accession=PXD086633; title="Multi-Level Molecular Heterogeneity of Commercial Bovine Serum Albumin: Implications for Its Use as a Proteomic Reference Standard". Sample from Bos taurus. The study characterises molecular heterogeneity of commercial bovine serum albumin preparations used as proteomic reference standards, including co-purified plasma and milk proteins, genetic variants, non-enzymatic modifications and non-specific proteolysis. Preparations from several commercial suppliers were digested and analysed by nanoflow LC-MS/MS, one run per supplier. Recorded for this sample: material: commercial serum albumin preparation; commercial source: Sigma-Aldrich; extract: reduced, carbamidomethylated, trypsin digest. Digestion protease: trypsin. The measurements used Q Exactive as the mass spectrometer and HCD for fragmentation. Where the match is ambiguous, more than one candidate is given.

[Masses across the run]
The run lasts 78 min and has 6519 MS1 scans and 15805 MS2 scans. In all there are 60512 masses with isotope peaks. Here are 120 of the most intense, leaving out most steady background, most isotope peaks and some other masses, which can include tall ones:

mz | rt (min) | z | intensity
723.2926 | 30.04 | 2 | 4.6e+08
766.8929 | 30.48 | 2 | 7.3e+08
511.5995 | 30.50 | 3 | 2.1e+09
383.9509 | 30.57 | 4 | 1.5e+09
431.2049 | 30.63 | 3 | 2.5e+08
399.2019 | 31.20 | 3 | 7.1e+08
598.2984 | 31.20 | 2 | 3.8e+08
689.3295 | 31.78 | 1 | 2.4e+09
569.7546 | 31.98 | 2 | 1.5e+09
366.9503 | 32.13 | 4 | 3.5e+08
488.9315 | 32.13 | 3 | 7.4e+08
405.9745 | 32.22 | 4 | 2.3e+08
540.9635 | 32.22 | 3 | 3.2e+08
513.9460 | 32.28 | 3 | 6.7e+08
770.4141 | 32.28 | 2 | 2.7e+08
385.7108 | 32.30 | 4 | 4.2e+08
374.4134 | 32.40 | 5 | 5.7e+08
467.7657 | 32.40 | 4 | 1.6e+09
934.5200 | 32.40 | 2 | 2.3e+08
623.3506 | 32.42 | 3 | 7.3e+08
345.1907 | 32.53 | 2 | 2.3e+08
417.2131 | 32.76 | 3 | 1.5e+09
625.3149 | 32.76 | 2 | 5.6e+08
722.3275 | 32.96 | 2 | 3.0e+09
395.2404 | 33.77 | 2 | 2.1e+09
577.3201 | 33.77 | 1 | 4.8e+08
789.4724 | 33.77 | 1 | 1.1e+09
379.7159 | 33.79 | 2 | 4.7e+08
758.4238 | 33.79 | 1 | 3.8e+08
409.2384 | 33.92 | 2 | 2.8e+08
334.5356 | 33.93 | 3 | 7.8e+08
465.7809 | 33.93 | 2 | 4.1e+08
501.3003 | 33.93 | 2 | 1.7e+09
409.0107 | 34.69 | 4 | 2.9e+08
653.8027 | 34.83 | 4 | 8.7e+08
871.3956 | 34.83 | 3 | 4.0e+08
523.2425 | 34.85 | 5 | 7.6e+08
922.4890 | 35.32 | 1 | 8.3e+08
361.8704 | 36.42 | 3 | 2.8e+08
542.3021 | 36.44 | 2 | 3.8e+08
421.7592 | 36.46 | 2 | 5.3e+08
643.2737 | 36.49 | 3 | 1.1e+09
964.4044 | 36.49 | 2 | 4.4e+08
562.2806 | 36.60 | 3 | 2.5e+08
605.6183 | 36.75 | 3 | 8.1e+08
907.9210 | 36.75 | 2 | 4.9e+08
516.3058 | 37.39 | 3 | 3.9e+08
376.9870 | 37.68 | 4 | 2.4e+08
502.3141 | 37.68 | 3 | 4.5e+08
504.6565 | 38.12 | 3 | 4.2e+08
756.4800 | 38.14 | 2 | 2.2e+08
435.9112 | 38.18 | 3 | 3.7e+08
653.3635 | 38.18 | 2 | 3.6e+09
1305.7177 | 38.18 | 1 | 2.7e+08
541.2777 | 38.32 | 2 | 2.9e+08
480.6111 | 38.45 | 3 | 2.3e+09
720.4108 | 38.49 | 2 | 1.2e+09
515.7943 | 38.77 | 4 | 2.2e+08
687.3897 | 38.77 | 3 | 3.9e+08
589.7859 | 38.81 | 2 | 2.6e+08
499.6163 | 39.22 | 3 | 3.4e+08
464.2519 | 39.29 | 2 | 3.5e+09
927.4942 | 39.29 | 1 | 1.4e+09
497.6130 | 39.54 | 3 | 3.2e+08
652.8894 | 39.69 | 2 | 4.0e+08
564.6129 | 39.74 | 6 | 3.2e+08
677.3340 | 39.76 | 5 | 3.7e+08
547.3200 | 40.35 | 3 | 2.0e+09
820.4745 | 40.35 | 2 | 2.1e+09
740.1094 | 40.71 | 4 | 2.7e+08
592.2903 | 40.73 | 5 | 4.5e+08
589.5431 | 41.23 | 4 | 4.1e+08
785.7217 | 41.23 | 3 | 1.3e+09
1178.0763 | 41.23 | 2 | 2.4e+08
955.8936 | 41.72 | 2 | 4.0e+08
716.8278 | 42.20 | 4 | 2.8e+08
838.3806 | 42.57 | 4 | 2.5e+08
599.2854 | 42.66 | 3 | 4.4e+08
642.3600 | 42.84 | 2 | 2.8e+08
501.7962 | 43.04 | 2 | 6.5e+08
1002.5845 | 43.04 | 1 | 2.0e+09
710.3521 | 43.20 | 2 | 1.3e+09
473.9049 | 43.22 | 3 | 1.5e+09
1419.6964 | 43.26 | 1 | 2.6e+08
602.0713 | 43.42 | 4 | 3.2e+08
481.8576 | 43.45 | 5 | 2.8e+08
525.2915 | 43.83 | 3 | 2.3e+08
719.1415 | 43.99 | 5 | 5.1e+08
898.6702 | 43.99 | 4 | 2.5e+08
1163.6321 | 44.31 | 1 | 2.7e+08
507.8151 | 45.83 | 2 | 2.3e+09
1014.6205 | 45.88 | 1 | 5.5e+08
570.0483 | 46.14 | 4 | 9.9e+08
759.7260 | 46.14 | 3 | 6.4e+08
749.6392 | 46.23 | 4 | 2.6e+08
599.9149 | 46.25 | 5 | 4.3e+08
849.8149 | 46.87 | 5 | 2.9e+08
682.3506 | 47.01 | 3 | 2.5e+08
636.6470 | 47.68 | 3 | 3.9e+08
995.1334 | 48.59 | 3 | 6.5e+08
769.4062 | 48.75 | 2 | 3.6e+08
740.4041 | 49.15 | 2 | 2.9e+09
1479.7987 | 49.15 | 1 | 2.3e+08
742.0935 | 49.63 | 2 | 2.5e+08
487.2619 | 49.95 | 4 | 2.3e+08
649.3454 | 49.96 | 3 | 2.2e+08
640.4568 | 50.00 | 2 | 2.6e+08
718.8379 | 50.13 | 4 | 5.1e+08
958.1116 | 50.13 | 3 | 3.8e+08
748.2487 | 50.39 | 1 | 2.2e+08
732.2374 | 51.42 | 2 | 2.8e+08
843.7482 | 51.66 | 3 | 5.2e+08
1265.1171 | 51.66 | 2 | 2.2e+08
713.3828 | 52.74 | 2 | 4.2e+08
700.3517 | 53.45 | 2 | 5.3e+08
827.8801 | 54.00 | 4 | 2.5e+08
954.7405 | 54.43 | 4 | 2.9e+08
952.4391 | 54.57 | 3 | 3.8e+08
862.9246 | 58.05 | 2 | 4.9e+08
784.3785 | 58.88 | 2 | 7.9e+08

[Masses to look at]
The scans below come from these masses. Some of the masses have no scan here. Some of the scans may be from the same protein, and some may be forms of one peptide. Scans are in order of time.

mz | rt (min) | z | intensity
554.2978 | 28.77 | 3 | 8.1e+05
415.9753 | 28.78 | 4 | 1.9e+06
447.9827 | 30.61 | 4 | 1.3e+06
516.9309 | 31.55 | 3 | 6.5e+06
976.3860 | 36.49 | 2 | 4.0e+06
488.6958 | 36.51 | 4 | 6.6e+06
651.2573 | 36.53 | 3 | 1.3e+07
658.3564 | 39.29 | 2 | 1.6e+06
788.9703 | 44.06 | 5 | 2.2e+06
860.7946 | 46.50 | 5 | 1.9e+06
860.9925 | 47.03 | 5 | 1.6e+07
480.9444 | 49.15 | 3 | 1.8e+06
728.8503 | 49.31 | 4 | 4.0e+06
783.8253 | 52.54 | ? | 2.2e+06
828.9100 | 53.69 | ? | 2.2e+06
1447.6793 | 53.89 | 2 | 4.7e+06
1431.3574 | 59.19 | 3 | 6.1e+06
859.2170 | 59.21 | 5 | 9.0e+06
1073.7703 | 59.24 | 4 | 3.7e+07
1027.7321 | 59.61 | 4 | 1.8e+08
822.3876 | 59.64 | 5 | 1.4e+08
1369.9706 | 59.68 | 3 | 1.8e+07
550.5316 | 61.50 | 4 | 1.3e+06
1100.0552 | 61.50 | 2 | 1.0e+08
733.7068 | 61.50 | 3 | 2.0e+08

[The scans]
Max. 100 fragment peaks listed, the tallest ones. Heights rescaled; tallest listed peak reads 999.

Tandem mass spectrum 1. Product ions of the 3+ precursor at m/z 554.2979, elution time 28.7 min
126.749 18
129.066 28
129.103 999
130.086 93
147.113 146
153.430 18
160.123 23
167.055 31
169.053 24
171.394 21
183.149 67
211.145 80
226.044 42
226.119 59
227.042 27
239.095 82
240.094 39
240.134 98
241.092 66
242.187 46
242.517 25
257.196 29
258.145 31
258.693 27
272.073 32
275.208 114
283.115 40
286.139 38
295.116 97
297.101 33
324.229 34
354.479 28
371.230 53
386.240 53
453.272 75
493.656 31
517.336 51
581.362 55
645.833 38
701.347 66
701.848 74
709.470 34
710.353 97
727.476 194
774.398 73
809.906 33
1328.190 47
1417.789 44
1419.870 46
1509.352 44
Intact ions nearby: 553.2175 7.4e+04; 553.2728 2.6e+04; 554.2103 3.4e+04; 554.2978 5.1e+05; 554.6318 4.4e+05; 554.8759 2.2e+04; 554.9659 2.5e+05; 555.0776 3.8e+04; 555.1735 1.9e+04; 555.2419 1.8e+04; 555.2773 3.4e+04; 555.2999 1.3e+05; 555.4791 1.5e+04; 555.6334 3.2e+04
Suggested sequence: no peptide assigned

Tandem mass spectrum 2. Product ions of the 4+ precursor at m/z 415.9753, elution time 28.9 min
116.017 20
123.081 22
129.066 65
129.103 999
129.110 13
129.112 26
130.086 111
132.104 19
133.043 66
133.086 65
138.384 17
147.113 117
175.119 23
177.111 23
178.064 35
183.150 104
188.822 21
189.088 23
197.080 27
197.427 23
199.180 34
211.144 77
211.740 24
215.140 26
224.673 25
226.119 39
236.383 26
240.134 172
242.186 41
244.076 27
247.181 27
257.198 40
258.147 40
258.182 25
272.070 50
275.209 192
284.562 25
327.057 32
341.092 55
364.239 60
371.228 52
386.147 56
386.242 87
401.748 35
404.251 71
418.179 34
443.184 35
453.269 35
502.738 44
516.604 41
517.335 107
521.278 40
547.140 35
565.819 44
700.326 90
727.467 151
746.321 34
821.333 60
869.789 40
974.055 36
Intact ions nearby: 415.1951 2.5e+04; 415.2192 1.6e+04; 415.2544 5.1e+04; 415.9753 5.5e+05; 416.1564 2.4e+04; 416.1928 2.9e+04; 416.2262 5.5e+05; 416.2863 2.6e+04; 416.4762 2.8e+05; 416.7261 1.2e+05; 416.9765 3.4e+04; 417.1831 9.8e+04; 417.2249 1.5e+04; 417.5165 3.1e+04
Suggested sequence: unknown

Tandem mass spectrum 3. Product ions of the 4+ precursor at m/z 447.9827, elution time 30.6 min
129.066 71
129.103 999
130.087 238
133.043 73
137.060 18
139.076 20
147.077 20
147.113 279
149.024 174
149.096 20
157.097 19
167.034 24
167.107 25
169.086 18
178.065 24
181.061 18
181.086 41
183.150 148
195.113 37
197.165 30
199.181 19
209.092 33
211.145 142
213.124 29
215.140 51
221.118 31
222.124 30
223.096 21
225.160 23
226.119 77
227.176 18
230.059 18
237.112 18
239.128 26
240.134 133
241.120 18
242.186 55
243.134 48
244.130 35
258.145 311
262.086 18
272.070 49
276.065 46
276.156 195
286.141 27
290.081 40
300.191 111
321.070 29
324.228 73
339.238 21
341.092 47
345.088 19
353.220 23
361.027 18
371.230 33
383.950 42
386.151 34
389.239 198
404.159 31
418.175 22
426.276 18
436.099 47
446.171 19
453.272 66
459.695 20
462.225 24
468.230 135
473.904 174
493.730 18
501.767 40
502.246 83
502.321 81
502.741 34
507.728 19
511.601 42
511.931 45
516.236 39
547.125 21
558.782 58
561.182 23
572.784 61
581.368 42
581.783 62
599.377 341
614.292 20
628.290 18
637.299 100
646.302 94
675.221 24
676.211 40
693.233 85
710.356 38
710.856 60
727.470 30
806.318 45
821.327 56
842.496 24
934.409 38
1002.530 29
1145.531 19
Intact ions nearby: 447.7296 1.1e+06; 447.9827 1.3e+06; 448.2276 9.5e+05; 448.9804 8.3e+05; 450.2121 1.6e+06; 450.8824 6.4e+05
Suggested sequence: not identified

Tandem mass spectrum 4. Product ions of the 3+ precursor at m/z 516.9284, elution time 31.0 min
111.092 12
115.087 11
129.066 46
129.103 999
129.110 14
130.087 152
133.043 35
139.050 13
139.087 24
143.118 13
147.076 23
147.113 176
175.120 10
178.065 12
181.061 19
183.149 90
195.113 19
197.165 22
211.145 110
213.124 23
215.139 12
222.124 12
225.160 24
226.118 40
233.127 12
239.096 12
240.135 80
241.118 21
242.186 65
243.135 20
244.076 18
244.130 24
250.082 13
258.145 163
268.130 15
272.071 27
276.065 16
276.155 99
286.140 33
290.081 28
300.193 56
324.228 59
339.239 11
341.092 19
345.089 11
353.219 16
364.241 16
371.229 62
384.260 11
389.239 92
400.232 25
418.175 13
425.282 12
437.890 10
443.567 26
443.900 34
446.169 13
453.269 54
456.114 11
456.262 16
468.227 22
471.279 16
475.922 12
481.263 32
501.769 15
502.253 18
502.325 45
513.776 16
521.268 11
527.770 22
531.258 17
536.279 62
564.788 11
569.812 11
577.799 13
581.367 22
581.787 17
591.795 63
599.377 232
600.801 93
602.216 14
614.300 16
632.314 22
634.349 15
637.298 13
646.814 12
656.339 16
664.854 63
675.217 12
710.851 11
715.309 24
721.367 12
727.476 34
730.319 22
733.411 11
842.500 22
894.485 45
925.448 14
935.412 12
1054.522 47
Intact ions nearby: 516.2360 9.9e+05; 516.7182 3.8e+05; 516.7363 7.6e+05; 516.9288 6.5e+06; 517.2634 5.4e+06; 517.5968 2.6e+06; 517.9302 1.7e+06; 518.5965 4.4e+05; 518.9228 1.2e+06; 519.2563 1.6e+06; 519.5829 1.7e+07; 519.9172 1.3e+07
Suggested sequence: KSQAWSDM[+15.9949]PQ[+0.9840]IIK (40%); KSQAW[+15.9949]SDMPQ[+0.9840]IIK (5%); SGLNAMEC[+57.0215]ALLLEK (5%)
Protein: CRACD like (CRACDL, A0A3Q1MRY2), if the peptide is right
Fragments explained for the leading candidate:
y1-H2O	129.103
y1-NH3	130.087
y1	147.113
y2-H2O	242.186
y5^2+	300.193
y4	502.325
y5	599.377
y12^2+	710.851

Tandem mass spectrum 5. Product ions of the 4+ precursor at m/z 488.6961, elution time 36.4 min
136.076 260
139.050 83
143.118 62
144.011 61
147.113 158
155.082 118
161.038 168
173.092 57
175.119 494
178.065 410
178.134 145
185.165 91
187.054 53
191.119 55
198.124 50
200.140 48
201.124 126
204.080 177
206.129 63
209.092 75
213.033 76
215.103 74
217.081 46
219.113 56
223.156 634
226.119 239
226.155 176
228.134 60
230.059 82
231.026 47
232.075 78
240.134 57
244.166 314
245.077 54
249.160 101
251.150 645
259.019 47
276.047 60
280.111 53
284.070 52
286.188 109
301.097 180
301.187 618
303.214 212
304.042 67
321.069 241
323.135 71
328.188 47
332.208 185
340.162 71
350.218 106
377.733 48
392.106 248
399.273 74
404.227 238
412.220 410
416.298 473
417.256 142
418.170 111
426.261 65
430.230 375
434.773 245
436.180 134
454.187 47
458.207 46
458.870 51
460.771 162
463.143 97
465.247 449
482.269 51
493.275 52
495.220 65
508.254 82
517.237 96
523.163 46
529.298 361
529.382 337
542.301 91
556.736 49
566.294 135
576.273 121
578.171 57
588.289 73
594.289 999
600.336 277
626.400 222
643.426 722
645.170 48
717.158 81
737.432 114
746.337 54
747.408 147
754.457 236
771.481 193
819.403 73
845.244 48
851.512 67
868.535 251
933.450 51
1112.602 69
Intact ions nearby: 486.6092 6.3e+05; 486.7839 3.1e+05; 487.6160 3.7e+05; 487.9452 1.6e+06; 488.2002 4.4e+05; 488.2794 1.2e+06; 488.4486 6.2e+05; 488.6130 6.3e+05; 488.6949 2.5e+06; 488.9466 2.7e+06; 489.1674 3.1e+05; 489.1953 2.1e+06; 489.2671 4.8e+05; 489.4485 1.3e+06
Suggested sequence: C[+57.0215]C[+57.0215]AADDKEAC[+57.0215]FAVEGPK and an aluminium ion in place of three protons (+23.958 Da), position not fixed by the fragments (90%)
Protein: Albumin (ALB, P02769)
Peaks accounted for:
y1	147.113
y2-H2O	226.155
y2	244.166
y3	301.187
b2	321.069
b3	392.106
y4-H2O	412.220
y4	430.230
y12^3+	458.870
b4	463.143
y5	529.298
b5	578.171
y6	600.336
b6	717.158
y7	747.408
b7	845.244

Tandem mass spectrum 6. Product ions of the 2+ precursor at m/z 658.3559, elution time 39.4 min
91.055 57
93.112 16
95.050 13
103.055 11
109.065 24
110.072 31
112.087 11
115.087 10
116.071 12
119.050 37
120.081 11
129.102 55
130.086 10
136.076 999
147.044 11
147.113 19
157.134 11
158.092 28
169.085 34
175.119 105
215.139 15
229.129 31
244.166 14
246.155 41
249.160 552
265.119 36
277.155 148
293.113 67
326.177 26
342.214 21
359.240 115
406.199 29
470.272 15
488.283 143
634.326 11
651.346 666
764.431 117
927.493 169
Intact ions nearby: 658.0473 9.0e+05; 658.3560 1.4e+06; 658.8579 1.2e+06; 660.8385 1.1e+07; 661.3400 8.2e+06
Suggested sequence: no reliable match

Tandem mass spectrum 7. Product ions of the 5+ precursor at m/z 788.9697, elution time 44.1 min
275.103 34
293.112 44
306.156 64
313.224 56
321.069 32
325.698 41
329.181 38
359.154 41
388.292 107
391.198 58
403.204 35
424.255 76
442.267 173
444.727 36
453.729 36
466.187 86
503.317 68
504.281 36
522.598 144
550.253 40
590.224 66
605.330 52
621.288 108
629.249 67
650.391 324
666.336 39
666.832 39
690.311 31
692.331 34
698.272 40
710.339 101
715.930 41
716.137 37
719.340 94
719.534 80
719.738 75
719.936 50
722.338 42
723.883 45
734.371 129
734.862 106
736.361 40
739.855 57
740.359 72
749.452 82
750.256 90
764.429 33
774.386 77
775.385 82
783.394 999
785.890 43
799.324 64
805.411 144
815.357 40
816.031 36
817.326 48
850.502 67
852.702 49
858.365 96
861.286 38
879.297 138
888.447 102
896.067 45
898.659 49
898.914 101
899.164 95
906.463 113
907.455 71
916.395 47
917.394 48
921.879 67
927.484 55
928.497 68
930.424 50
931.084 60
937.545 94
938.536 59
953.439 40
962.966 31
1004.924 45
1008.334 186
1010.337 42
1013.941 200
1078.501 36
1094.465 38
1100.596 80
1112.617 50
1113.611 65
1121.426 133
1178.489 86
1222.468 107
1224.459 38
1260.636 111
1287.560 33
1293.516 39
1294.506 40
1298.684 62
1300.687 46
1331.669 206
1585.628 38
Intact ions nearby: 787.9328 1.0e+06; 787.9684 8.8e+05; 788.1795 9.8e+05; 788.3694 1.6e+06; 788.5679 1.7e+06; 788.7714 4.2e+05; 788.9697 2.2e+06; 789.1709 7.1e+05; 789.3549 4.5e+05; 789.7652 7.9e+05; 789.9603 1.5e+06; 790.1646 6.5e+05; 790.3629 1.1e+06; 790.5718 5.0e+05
Suggested sequence: no reliable match

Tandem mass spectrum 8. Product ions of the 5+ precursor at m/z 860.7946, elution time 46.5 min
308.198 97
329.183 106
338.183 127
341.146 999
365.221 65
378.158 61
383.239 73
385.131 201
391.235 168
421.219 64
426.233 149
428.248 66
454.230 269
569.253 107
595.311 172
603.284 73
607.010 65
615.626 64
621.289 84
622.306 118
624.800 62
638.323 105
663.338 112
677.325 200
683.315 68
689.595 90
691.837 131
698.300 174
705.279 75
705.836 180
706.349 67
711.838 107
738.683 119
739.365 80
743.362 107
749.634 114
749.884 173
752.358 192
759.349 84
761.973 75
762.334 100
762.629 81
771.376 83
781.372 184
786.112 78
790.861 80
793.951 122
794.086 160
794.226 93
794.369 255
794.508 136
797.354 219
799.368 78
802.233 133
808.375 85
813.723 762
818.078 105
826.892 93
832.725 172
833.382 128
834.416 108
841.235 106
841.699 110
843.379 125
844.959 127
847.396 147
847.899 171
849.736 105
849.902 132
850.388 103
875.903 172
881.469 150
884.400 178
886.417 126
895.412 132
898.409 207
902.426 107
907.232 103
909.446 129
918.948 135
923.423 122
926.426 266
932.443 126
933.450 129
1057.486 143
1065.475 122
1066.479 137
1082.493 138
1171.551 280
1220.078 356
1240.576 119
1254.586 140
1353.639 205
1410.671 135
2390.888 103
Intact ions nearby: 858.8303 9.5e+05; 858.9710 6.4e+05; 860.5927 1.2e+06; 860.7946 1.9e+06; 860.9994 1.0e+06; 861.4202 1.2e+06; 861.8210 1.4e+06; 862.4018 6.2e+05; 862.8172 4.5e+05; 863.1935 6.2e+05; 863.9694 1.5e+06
Suggested sequence: MRSYNVGSNEEIEAMAAIYGEEWC[+57.0215]VIDDC[+57.0215]AKIFC[+57.0215]IR (50%)
Protein: Protein IMPACT (IMPACT, A0AAA9SIT2), if the peptide is right
Peaks accounted for:
y4	595.311
y11^2+	705.836
b14^2+	790.861
b7	808.375
y13-NH3^2+	826.892
b8	895.412
y16^2+	1057.486
b19^2+	1065.475
y11	1410.671

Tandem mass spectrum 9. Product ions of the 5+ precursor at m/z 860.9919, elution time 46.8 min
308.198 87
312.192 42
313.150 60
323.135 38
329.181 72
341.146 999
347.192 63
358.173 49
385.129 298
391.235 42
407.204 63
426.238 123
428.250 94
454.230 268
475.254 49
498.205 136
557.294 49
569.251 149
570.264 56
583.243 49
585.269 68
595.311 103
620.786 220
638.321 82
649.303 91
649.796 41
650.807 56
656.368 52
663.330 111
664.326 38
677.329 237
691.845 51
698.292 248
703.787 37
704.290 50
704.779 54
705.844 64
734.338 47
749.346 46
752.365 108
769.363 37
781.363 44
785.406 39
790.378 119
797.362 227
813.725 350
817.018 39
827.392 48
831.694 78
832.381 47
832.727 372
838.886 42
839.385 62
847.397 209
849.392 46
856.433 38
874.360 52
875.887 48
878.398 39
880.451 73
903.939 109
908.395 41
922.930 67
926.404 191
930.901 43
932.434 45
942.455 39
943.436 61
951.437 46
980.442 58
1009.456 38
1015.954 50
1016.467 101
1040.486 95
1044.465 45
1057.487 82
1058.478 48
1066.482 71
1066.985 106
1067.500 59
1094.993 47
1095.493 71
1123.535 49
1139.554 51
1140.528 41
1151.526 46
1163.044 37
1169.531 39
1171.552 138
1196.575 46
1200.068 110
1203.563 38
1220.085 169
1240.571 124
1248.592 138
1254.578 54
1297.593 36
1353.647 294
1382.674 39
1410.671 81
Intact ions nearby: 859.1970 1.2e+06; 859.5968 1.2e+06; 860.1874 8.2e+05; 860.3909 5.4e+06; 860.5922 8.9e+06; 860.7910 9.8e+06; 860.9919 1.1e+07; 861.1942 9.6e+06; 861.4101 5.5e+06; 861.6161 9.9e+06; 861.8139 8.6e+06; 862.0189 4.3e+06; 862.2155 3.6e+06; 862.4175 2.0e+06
Suggested sequence: no reliable match

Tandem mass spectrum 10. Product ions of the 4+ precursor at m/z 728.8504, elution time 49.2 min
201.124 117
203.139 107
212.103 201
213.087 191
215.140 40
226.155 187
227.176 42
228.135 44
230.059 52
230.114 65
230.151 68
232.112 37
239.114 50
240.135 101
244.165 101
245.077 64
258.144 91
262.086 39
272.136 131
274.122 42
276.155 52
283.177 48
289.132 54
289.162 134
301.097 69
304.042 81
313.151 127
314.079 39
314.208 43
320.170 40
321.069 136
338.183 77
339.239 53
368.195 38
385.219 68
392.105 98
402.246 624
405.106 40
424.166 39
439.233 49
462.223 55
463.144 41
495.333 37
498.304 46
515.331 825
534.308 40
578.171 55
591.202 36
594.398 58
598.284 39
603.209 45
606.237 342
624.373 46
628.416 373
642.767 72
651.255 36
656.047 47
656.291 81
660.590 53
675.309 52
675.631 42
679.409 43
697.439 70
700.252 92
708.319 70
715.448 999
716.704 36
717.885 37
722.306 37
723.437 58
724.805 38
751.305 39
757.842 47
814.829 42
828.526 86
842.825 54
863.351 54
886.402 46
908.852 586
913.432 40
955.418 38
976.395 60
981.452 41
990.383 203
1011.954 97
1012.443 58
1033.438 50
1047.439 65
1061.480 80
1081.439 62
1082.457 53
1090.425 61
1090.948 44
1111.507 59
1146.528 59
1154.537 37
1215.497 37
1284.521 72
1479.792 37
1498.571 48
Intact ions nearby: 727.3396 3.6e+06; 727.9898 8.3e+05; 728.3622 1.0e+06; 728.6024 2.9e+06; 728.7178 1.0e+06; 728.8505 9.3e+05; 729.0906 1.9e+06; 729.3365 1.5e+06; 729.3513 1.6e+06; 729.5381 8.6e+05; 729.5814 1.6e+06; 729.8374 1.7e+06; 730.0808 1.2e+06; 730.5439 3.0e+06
Suggested sequence: C[+57.0215]C[+57.0215]AADDKEAC[+57.0215]FAVEGPKLVVSTQTALA picked at isotope +1 (90%)
Protein: Albumin (ALB, P02769)
Peaks accounted for:
y2	203.139
b2	321.069
b3	392.105
b4	463.144
b5	578.171
b10^2+	591.202
b12^2+	700.252
b15^2+	842.825
b18^2+	1011.954
b19^2+	1061.480
b21^2+	1154.537
b13	1498.571

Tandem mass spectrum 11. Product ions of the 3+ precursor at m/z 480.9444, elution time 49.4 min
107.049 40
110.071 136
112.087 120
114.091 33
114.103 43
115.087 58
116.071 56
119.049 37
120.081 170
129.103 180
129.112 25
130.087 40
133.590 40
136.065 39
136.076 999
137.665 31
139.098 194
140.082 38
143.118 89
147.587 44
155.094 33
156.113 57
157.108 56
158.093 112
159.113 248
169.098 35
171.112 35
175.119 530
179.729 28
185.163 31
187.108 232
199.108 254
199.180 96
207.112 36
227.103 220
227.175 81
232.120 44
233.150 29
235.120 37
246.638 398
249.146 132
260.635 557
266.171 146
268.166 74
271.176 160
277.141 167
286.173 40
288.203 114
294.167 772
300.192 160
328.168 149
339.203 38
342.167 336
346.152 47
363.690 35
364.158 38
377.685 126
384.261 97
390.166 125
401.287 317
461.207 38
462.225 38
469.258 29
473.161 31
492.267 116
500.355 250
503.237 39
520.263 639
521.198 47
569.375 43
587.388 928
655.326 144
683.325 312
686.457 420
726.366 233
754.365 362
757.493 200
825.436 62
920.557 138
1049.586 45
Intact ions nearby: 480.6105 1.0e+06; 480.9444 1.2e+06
Suggested sequence: RHPEYAVSVLLR picked at isotope +1 (90%)
Protein: Albumin (ALB, P02769)
Peaks accounted for:
imm. H	110.071
imm. R-NH3	112.087
a1	129.112
imm. Y	136.076
internal AV-CO	143.118
b2^2+	147.587
y1-H2O	157.108
y1-NH3	158.093
internal AV	171.112
y1	175.119
b3-H2O^2+	187.108
internal PE-CO	199.108
internal LL-CO	199.180
internal PE	227.103
internal LL	227.175
internal HP	235.120
b4^2+	260.635
a2	266.171
y2-NH3	271.176
b2-NH3	277.141
y2	288.203
b2	294.167
internal SVL	300.192
b5^2+	342.167
b6^2+	377.685
y3-NH3	384.261
internal PEY	390.166
y3	401.287
internal PEYA	461.207
b8-NH3^2+	462.225
a4	492.267
y4	500.355
b4-NH3	503.237
b4	520.263
y5-H2O	569.375
y5	587.388
b5	683.325
y6	686.457
a6	726.366
b6	754.365
y7	757.493
y8	920.557

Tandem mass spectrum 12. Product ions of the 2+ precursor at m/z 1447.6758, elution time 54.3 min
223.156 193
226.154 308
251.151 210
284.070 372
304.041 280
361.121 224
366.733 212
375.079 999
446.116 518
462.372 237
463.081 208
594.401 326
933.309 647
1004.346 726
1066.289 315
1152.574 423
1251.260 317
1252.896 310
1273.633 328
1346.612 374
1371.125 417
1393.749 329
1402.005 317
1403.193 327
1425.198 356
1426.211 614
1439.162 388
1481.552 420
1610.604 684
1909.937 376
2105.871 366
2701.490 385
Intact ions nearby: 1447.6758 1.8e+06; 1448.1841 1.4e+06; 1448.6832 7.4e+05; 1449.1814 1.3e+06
Suggested sequence: C[+39.9949]C[+57.0215]AADDKEAC[+57.0215]FAVEGPKLVVSTQTALA (40%)
Protein: Albumin (ALB, P02769), if the peptide is right
Peaks accounted for:
internal PK	226.154
b2	304.041
internal EAC[+57.0215]	361.121
b3	375.079
b4	446.116
b8	933.309
b9	1004.346
b25^2+	1346.612
precursor-NH3^2+	1439.162
b13	1481.552
b14	1610.604

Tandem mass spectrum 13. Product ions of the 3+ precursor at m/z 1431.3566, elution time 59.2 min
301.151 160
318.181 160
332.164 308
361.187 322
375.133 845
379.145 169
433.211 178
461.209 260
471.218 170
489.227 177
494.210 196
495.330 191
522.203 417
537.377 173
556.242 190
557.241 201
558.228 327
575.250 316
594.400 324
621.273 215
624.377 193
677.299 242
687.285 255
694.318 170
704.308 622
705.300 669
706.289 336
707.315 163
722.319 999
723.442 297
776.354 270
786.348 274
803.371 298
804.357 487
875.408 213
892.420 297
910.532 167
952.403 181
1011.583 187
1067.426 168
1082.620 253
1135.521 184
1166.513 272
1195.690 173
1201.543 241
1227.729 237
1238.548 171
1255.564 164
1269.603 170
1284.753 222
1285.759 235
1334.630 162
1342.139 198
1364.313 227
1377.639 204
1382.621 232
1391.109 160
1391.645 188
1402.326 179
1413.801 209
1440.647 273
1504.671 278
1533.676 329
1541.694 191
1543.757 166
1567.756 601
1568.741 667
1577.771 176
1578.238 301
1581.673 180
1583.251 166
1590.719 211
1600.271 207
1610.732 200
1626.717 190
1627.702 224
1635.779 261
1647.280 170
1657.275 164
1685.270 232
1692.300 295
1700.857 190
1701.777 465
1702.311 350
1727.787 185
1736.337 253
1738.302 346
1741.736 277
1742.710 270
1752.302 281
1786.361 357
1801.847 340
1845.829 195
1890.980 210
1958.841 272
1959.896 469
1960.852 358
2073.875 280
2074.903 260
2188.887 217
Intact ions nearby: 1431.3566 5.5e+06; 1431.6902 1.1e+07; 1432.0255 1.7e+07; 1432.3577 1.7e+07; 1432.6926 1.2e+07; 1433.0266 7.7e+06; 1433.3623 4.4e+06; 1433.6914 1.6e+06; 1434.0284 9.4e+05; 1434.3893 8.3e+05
Suggested sequence: TVMENFVAFVDKC[+57.0215]C[+57.0215]AADDKEAC[+57.0215]FAVEGPKLVVSTQTALA (90%)
Protein: Albumin (ALB, P02769)
Peaks accounted for:
internal QTA	301.151
internal FVA	318.181
b3	332.164
internal NFV	361.187
internal MEN	375.133
internal AC[+57.0215]F	379.145
a4	433.211
b4	461.209
internal MENF	522.203
internal PKLVV	537.377
b5-H2O	557.241
b5-NH3	558.228
b5	575.250
b6-H2O	704.308
b6-NH3	705.300
b6	722.319
b7-H2O	803.371
b7-NH3	804.357
b8-NH3	875.408
b8	892.420
b21^2+	1201.543
y12	1227.729
y13	1284.753
y13 13C	1285.759
y14	1413.801
b26^2+	1504.671
b13	1541.694
y29-H2O^2+	1568.741
y29^2+	1577.771
b28^2+	1581.673
y31-NH3^2+	1692.300
b14	1701.777
b30^2+	1702.311
y32^2+	1736.337
y18	1890.980
b17	1958.841
b18	2073.875

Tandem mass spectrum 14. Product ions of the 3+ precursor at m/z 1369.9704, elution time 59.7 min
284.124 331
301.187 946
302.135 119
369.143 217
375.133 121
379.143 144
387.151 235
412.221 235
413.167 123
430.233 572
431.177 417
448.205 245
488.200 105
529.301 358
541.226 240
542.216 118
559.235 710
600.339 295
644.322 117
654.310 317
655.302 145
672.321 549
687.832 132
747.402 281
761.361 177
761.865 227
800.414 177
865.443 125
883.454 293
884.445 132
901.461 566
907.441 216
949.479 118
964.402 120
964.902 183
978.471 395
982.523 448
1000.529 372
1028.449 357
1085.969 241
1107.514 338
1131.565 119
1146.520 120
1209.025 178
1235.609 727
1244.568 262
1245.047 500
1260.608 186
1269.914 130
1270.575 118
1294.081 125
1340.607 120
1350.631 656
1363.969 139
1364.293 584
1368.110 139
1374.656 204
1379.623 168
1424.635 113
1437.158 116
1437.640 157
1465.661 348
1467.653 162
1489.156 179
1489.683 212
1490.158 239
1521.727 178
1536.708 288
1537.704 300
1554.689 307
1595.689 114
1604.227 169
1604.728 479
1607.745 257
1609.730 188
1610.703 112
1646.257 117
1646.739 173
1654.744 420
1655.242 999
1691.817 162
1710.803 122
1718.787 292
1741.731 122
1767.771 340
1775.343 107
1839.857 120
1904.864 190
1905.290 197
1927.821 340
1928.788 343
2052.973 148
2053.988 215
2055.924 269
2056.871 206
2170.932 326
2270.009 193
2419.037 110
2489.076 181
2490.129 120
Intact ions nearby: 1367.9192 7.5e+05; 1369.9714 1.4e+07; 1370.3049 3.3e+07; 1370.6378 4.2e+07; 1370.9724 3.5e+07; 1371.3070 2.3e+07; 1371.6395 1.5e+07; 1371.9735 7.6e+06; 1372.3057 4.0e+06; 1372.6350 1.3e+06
Against scan 5, this peptide measures about 2156.13 Da heavier. Recurring here: scan 5's y3, y4, y5, y6 and y7.
Suggested sequence: ATEEQLKTVMENFVAFVDKC[+57.0215]C[+57.0215]AADDKEAC[+57.0215]FAVEGPK (99%)
Protein: Albumin (ALB, P02769)
Peaks accounted for:
b3-H2O	284.124
y3	301.187
b3	302.135
internal EEQ-H2O	369.143
internal MEN	375.133
internal AC[+57.0215]F	379.143
internal EEQ	387.151
y4-H2O	412.221
b4-H2O	413.167
y4	430.233
b4	431.177
internal TEEQ	488.200
y5	529.301
b5-H2O	541.226
b5-NH3	542.216
b5	559.235
y6	600.339
a6	644.322
b6-H2O	654.310
b6-NH3	655.302
b6	672.321
b12^2+	687.832
y7	747.402
b13^2+	761.361
b13^2+ 13C	761.865
b7	800.414
b8-H2O	883.454
b8-NH3	884.445
b8	901.461
y8	907.441
y17^2+	964.402
y17^2+ 13C	964.902
y9	978.471
b9-H2O	982.523
b9	1000.529
y18^2+	1028.449
y19^2+	1085.969
y10	1107.514
b10	1131.565
y21^2+	1209.025
y11	1235.609
y22^2+	1244.568
b11	1260.608
y23^2+	1294.081
y12	1350.631
precursor-H2O^3+	1363.969
precursor-NH3^3+	1364.293
b12	1374.656
b24^2+	1379.623
y25^2+	1424.635
b25^2+	1437.158
y13	1465.661
y26^2+	1489.156
b13	1521.727
y14	1536.708
y14 13C	1537.704
y27^2+	1554.689
y28-NH3^2+	1595.689
y28^2+	1604.227
y28^2+ 13C	1604.728
y15	1607.745
y29-NH3^2+	1646.257
y29^2+	1654.744
y29^2+ 13C	1655.242
b15	1691.817
y30^2+	1718.787
y16	1767.771
y31^2+	1775.343
b32^2+	1839.857
y17	1927.821
b18	2052.973
b18 13C	2053.988
y18	2055.924
y19	2170.932
y20	2270.009

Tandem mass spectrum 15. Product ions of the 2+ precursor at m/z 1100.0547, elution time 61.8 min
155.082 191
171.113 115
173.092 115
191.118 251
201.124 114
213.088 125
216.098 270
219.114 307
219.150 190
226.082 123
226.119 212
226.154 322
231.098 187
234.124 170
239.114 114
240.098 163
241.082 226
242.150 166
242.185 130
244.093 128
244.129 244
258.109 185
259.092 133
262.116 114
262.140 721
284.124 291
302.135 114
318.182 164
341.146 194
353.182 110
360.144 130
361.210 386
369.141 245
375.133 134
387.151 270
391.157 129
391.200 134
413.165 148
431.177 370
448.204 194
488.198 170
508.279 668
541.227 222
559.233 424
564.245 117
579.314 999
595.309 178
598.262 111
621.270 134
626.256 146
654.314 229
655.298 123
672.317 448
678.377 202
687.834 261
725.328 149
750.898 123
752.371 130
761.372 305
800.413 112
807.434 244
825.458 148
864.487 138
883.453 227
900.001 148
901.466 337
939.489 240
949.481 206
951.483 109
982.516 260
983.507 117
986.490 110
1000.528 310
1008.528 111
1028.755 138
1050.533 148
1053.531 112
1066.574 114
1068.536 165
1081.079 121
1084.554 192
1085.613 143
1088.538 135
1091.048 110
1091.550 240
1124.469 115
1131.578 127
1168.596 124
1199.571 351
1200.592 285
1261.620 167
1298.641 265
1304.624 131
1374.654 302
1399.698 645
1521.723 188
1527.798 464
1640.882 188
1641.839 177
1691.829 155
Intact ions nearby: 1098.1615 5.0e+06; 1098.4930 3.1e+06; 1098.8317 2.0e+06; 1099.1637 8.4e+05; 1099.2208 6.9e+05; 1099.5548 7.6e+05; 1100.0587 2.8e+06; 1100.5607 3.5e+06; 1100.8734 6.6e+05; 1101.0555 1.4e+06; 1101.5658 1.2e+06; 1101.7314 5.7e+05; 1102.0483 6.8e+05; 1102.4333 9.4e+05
Against scan 14, this peptide measures about 1908.79 Da lighter. Recurring here: that scan's b8, b9, b10, b12, b12^2+, b13, b13^2+ and b15. Shifted by that mass: scan 14's y19 to 262.140 (y2 here), y20 to 361.210 (y3 here).
Suggested sequence: ATEEQLKTVMENFVAFVDK (99%)
Protein: Albumin (ALB, P02769)
Peaks accounted for:
b2-H2O	155.082
internal VA	171.113
b2	173.092
internal AF-CO	191.118
internal TV	201.124
internal TE-H2O	213.088
internal EN-CO	216.098
internal AF	219.114
internal EN-H2O	226.082
internal TE	231.098
internal NF-CO	234.124
internal EQ-H2O	240.098
internal EE-H2O	241.082
internal QL	242.150
internal LK	242.185
internal EN	244.093
y2-H2O	244.129
internal EQ	258.109
internal EE	259.092
internal NF	262.116
y2	262.140
b3-H2O	284.124
b3	302.135
internal FVA	318.182
y3	361.210
internal EEQ-H2O	369.141
internal MEN	375.133
internal EEQ	387.151
b4-H2O	413.165
b4	431.177
internal TEEQ	488.198
y4	508.279
b5-H2O	541.227
b5	559.233
y5	579.314
b6-H2O	654.314
b6-NH3	655.298
b6	672.317
y6	678.377
b12^2+	687.834
b13-H2O^2+	752.371
b13^2+	761.372
b7	800.413
y7-H2O	807.434
y7	825.458
b8-H2O	883.453
b8	901.466
y8	939.489
y16^2+	949.481
b9-H2O	982.516
b9-NH3	983.507
b9	1000.528
y9-H2O	1050.533
y9	1068.536
precursor-H2O^2+	1091.048
precursor-NH3^2+	1091.550
b10	1131.578
y10	1199.571
y11	1298.641
b12	1374.654
y12	1399.698
b13	1521.723
y13	1527.798
y14	1640.882
b15	1691.829

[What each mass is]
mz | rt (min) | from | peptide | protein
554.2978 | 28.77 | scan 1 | unknown | -
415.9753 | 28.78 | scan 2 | unknown | -
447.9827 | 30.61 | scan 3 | unknown | -
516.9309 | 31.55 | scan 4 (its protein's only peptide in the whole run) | KSQAWSDM[+15.9949]PQ[+0.9840]IIK (only a guess) | CRACDL, if the peptide is right (rests on one peptide)
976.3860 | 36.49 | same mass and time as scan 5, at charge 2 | C[+57.0215]C[+57.0215]AADDKEAC[+57.0215]FAVEGPK, carrying an aluminium ion in place of three protons (+23.958 Da) at an undetermined site | ALB
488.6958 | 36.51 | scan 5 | C[+57.0215]C[+57.0215]AADDKEAC[+57.0215]FAVEGPK, carrying an aluminium ion in place of three protons (+23.958 Da) at an undetermined site | ALB
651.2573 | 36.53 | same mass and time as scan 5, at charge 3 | C[+57.0215]C[+57.0215]AADDKEAC[+57.0215]FAVEGPK, carrying an aluminium ion in place of three protons (+23.958 Da) at an undetermined site | ALB
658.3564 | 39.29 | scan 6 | unknown | -
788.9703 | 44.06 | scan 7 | unknown | -
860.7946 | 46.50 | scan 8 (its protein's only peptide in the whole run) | MRSYNVGSNEEIEAMAAIYGEEWC[+57.0215]VIDDC[+57.0215]AKIFC[+57.0215]IR (only a guess) | IMPACT, if the peptide is right (rests on one peptide)
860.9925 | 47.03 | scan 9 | unknown | -
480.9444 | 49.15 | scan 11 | RHPEYAVSVLLR picked at isotope +1 | ALB
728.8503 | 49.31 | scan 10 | C[+57.0215]C[+57.0215]AADDKEAC[+57.0215]FAVEGPKLVVSTQTALA picked at isotope +1 | ALB
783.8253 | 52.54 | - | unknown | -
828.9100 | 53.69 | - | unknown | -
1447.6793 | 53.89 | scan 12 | C[+39.9949]C[+57.0215]AADDKEAC[+57.0215]FAVEGPKLVVSTQTALA (only a guess) | ALB, if the peptide is right
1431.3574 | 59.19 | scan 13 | TVMENFVAFVDKC[+57.0215]C[+57.0215]AADDKEAC[+57.0215]FAVEGPKLVVSTQTALA | ALB
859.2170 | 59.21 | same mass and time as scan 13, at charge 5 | TVMENFVAFVDKC[+57.0215]C[+57.0215]AADDKEAC[+57.0215]FAVEGPKLVVSTQTALA | ALB
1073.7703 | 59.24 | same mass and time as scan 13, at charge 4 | TVMENFVAFVDKC[+57.0215]C[+57.0215]AADDKEAC[+57.0215]FAVEGPKLVVSTQTALA | ALB
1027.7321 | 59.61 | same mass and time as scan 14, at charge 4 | ATEEQLKTVMENFVAFVDKC[+57.0215]C[+57.0215]AADDKEAC[+57.0215]FAVEGPK | ALB
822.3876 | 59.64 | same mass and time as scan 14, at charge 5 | ATEEQLKTVMENFVAFVDKC[+57.0215]C[+57.0215]AADDKEAC[+57.0215]FAVEGPK | ALB
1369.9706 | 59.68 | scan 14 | ATEEQLKTVMENFVAFVDKC[+57.0215]C[+57.0215]AADDKEAC[+57.0215]FAVEGPK | ALB
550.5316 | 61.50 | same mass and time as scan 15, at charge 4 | ATEEQLKTVMENFVAFVDK | ALB
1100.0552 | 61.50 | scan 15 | ATEEQLKTVMENFVAFVDK | ALB
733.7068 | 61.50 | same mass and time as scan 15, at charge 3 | ATEEQLKTVMENFVAFVDK | ALB

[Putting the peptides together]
- Scans 5, 10, 11, 13, 14 and 15: 6 peptides of Albumin (ALB, P02769). These scans cover residues 360-371 and 562-607 of its 607 residues. Scan 12 may belong here too.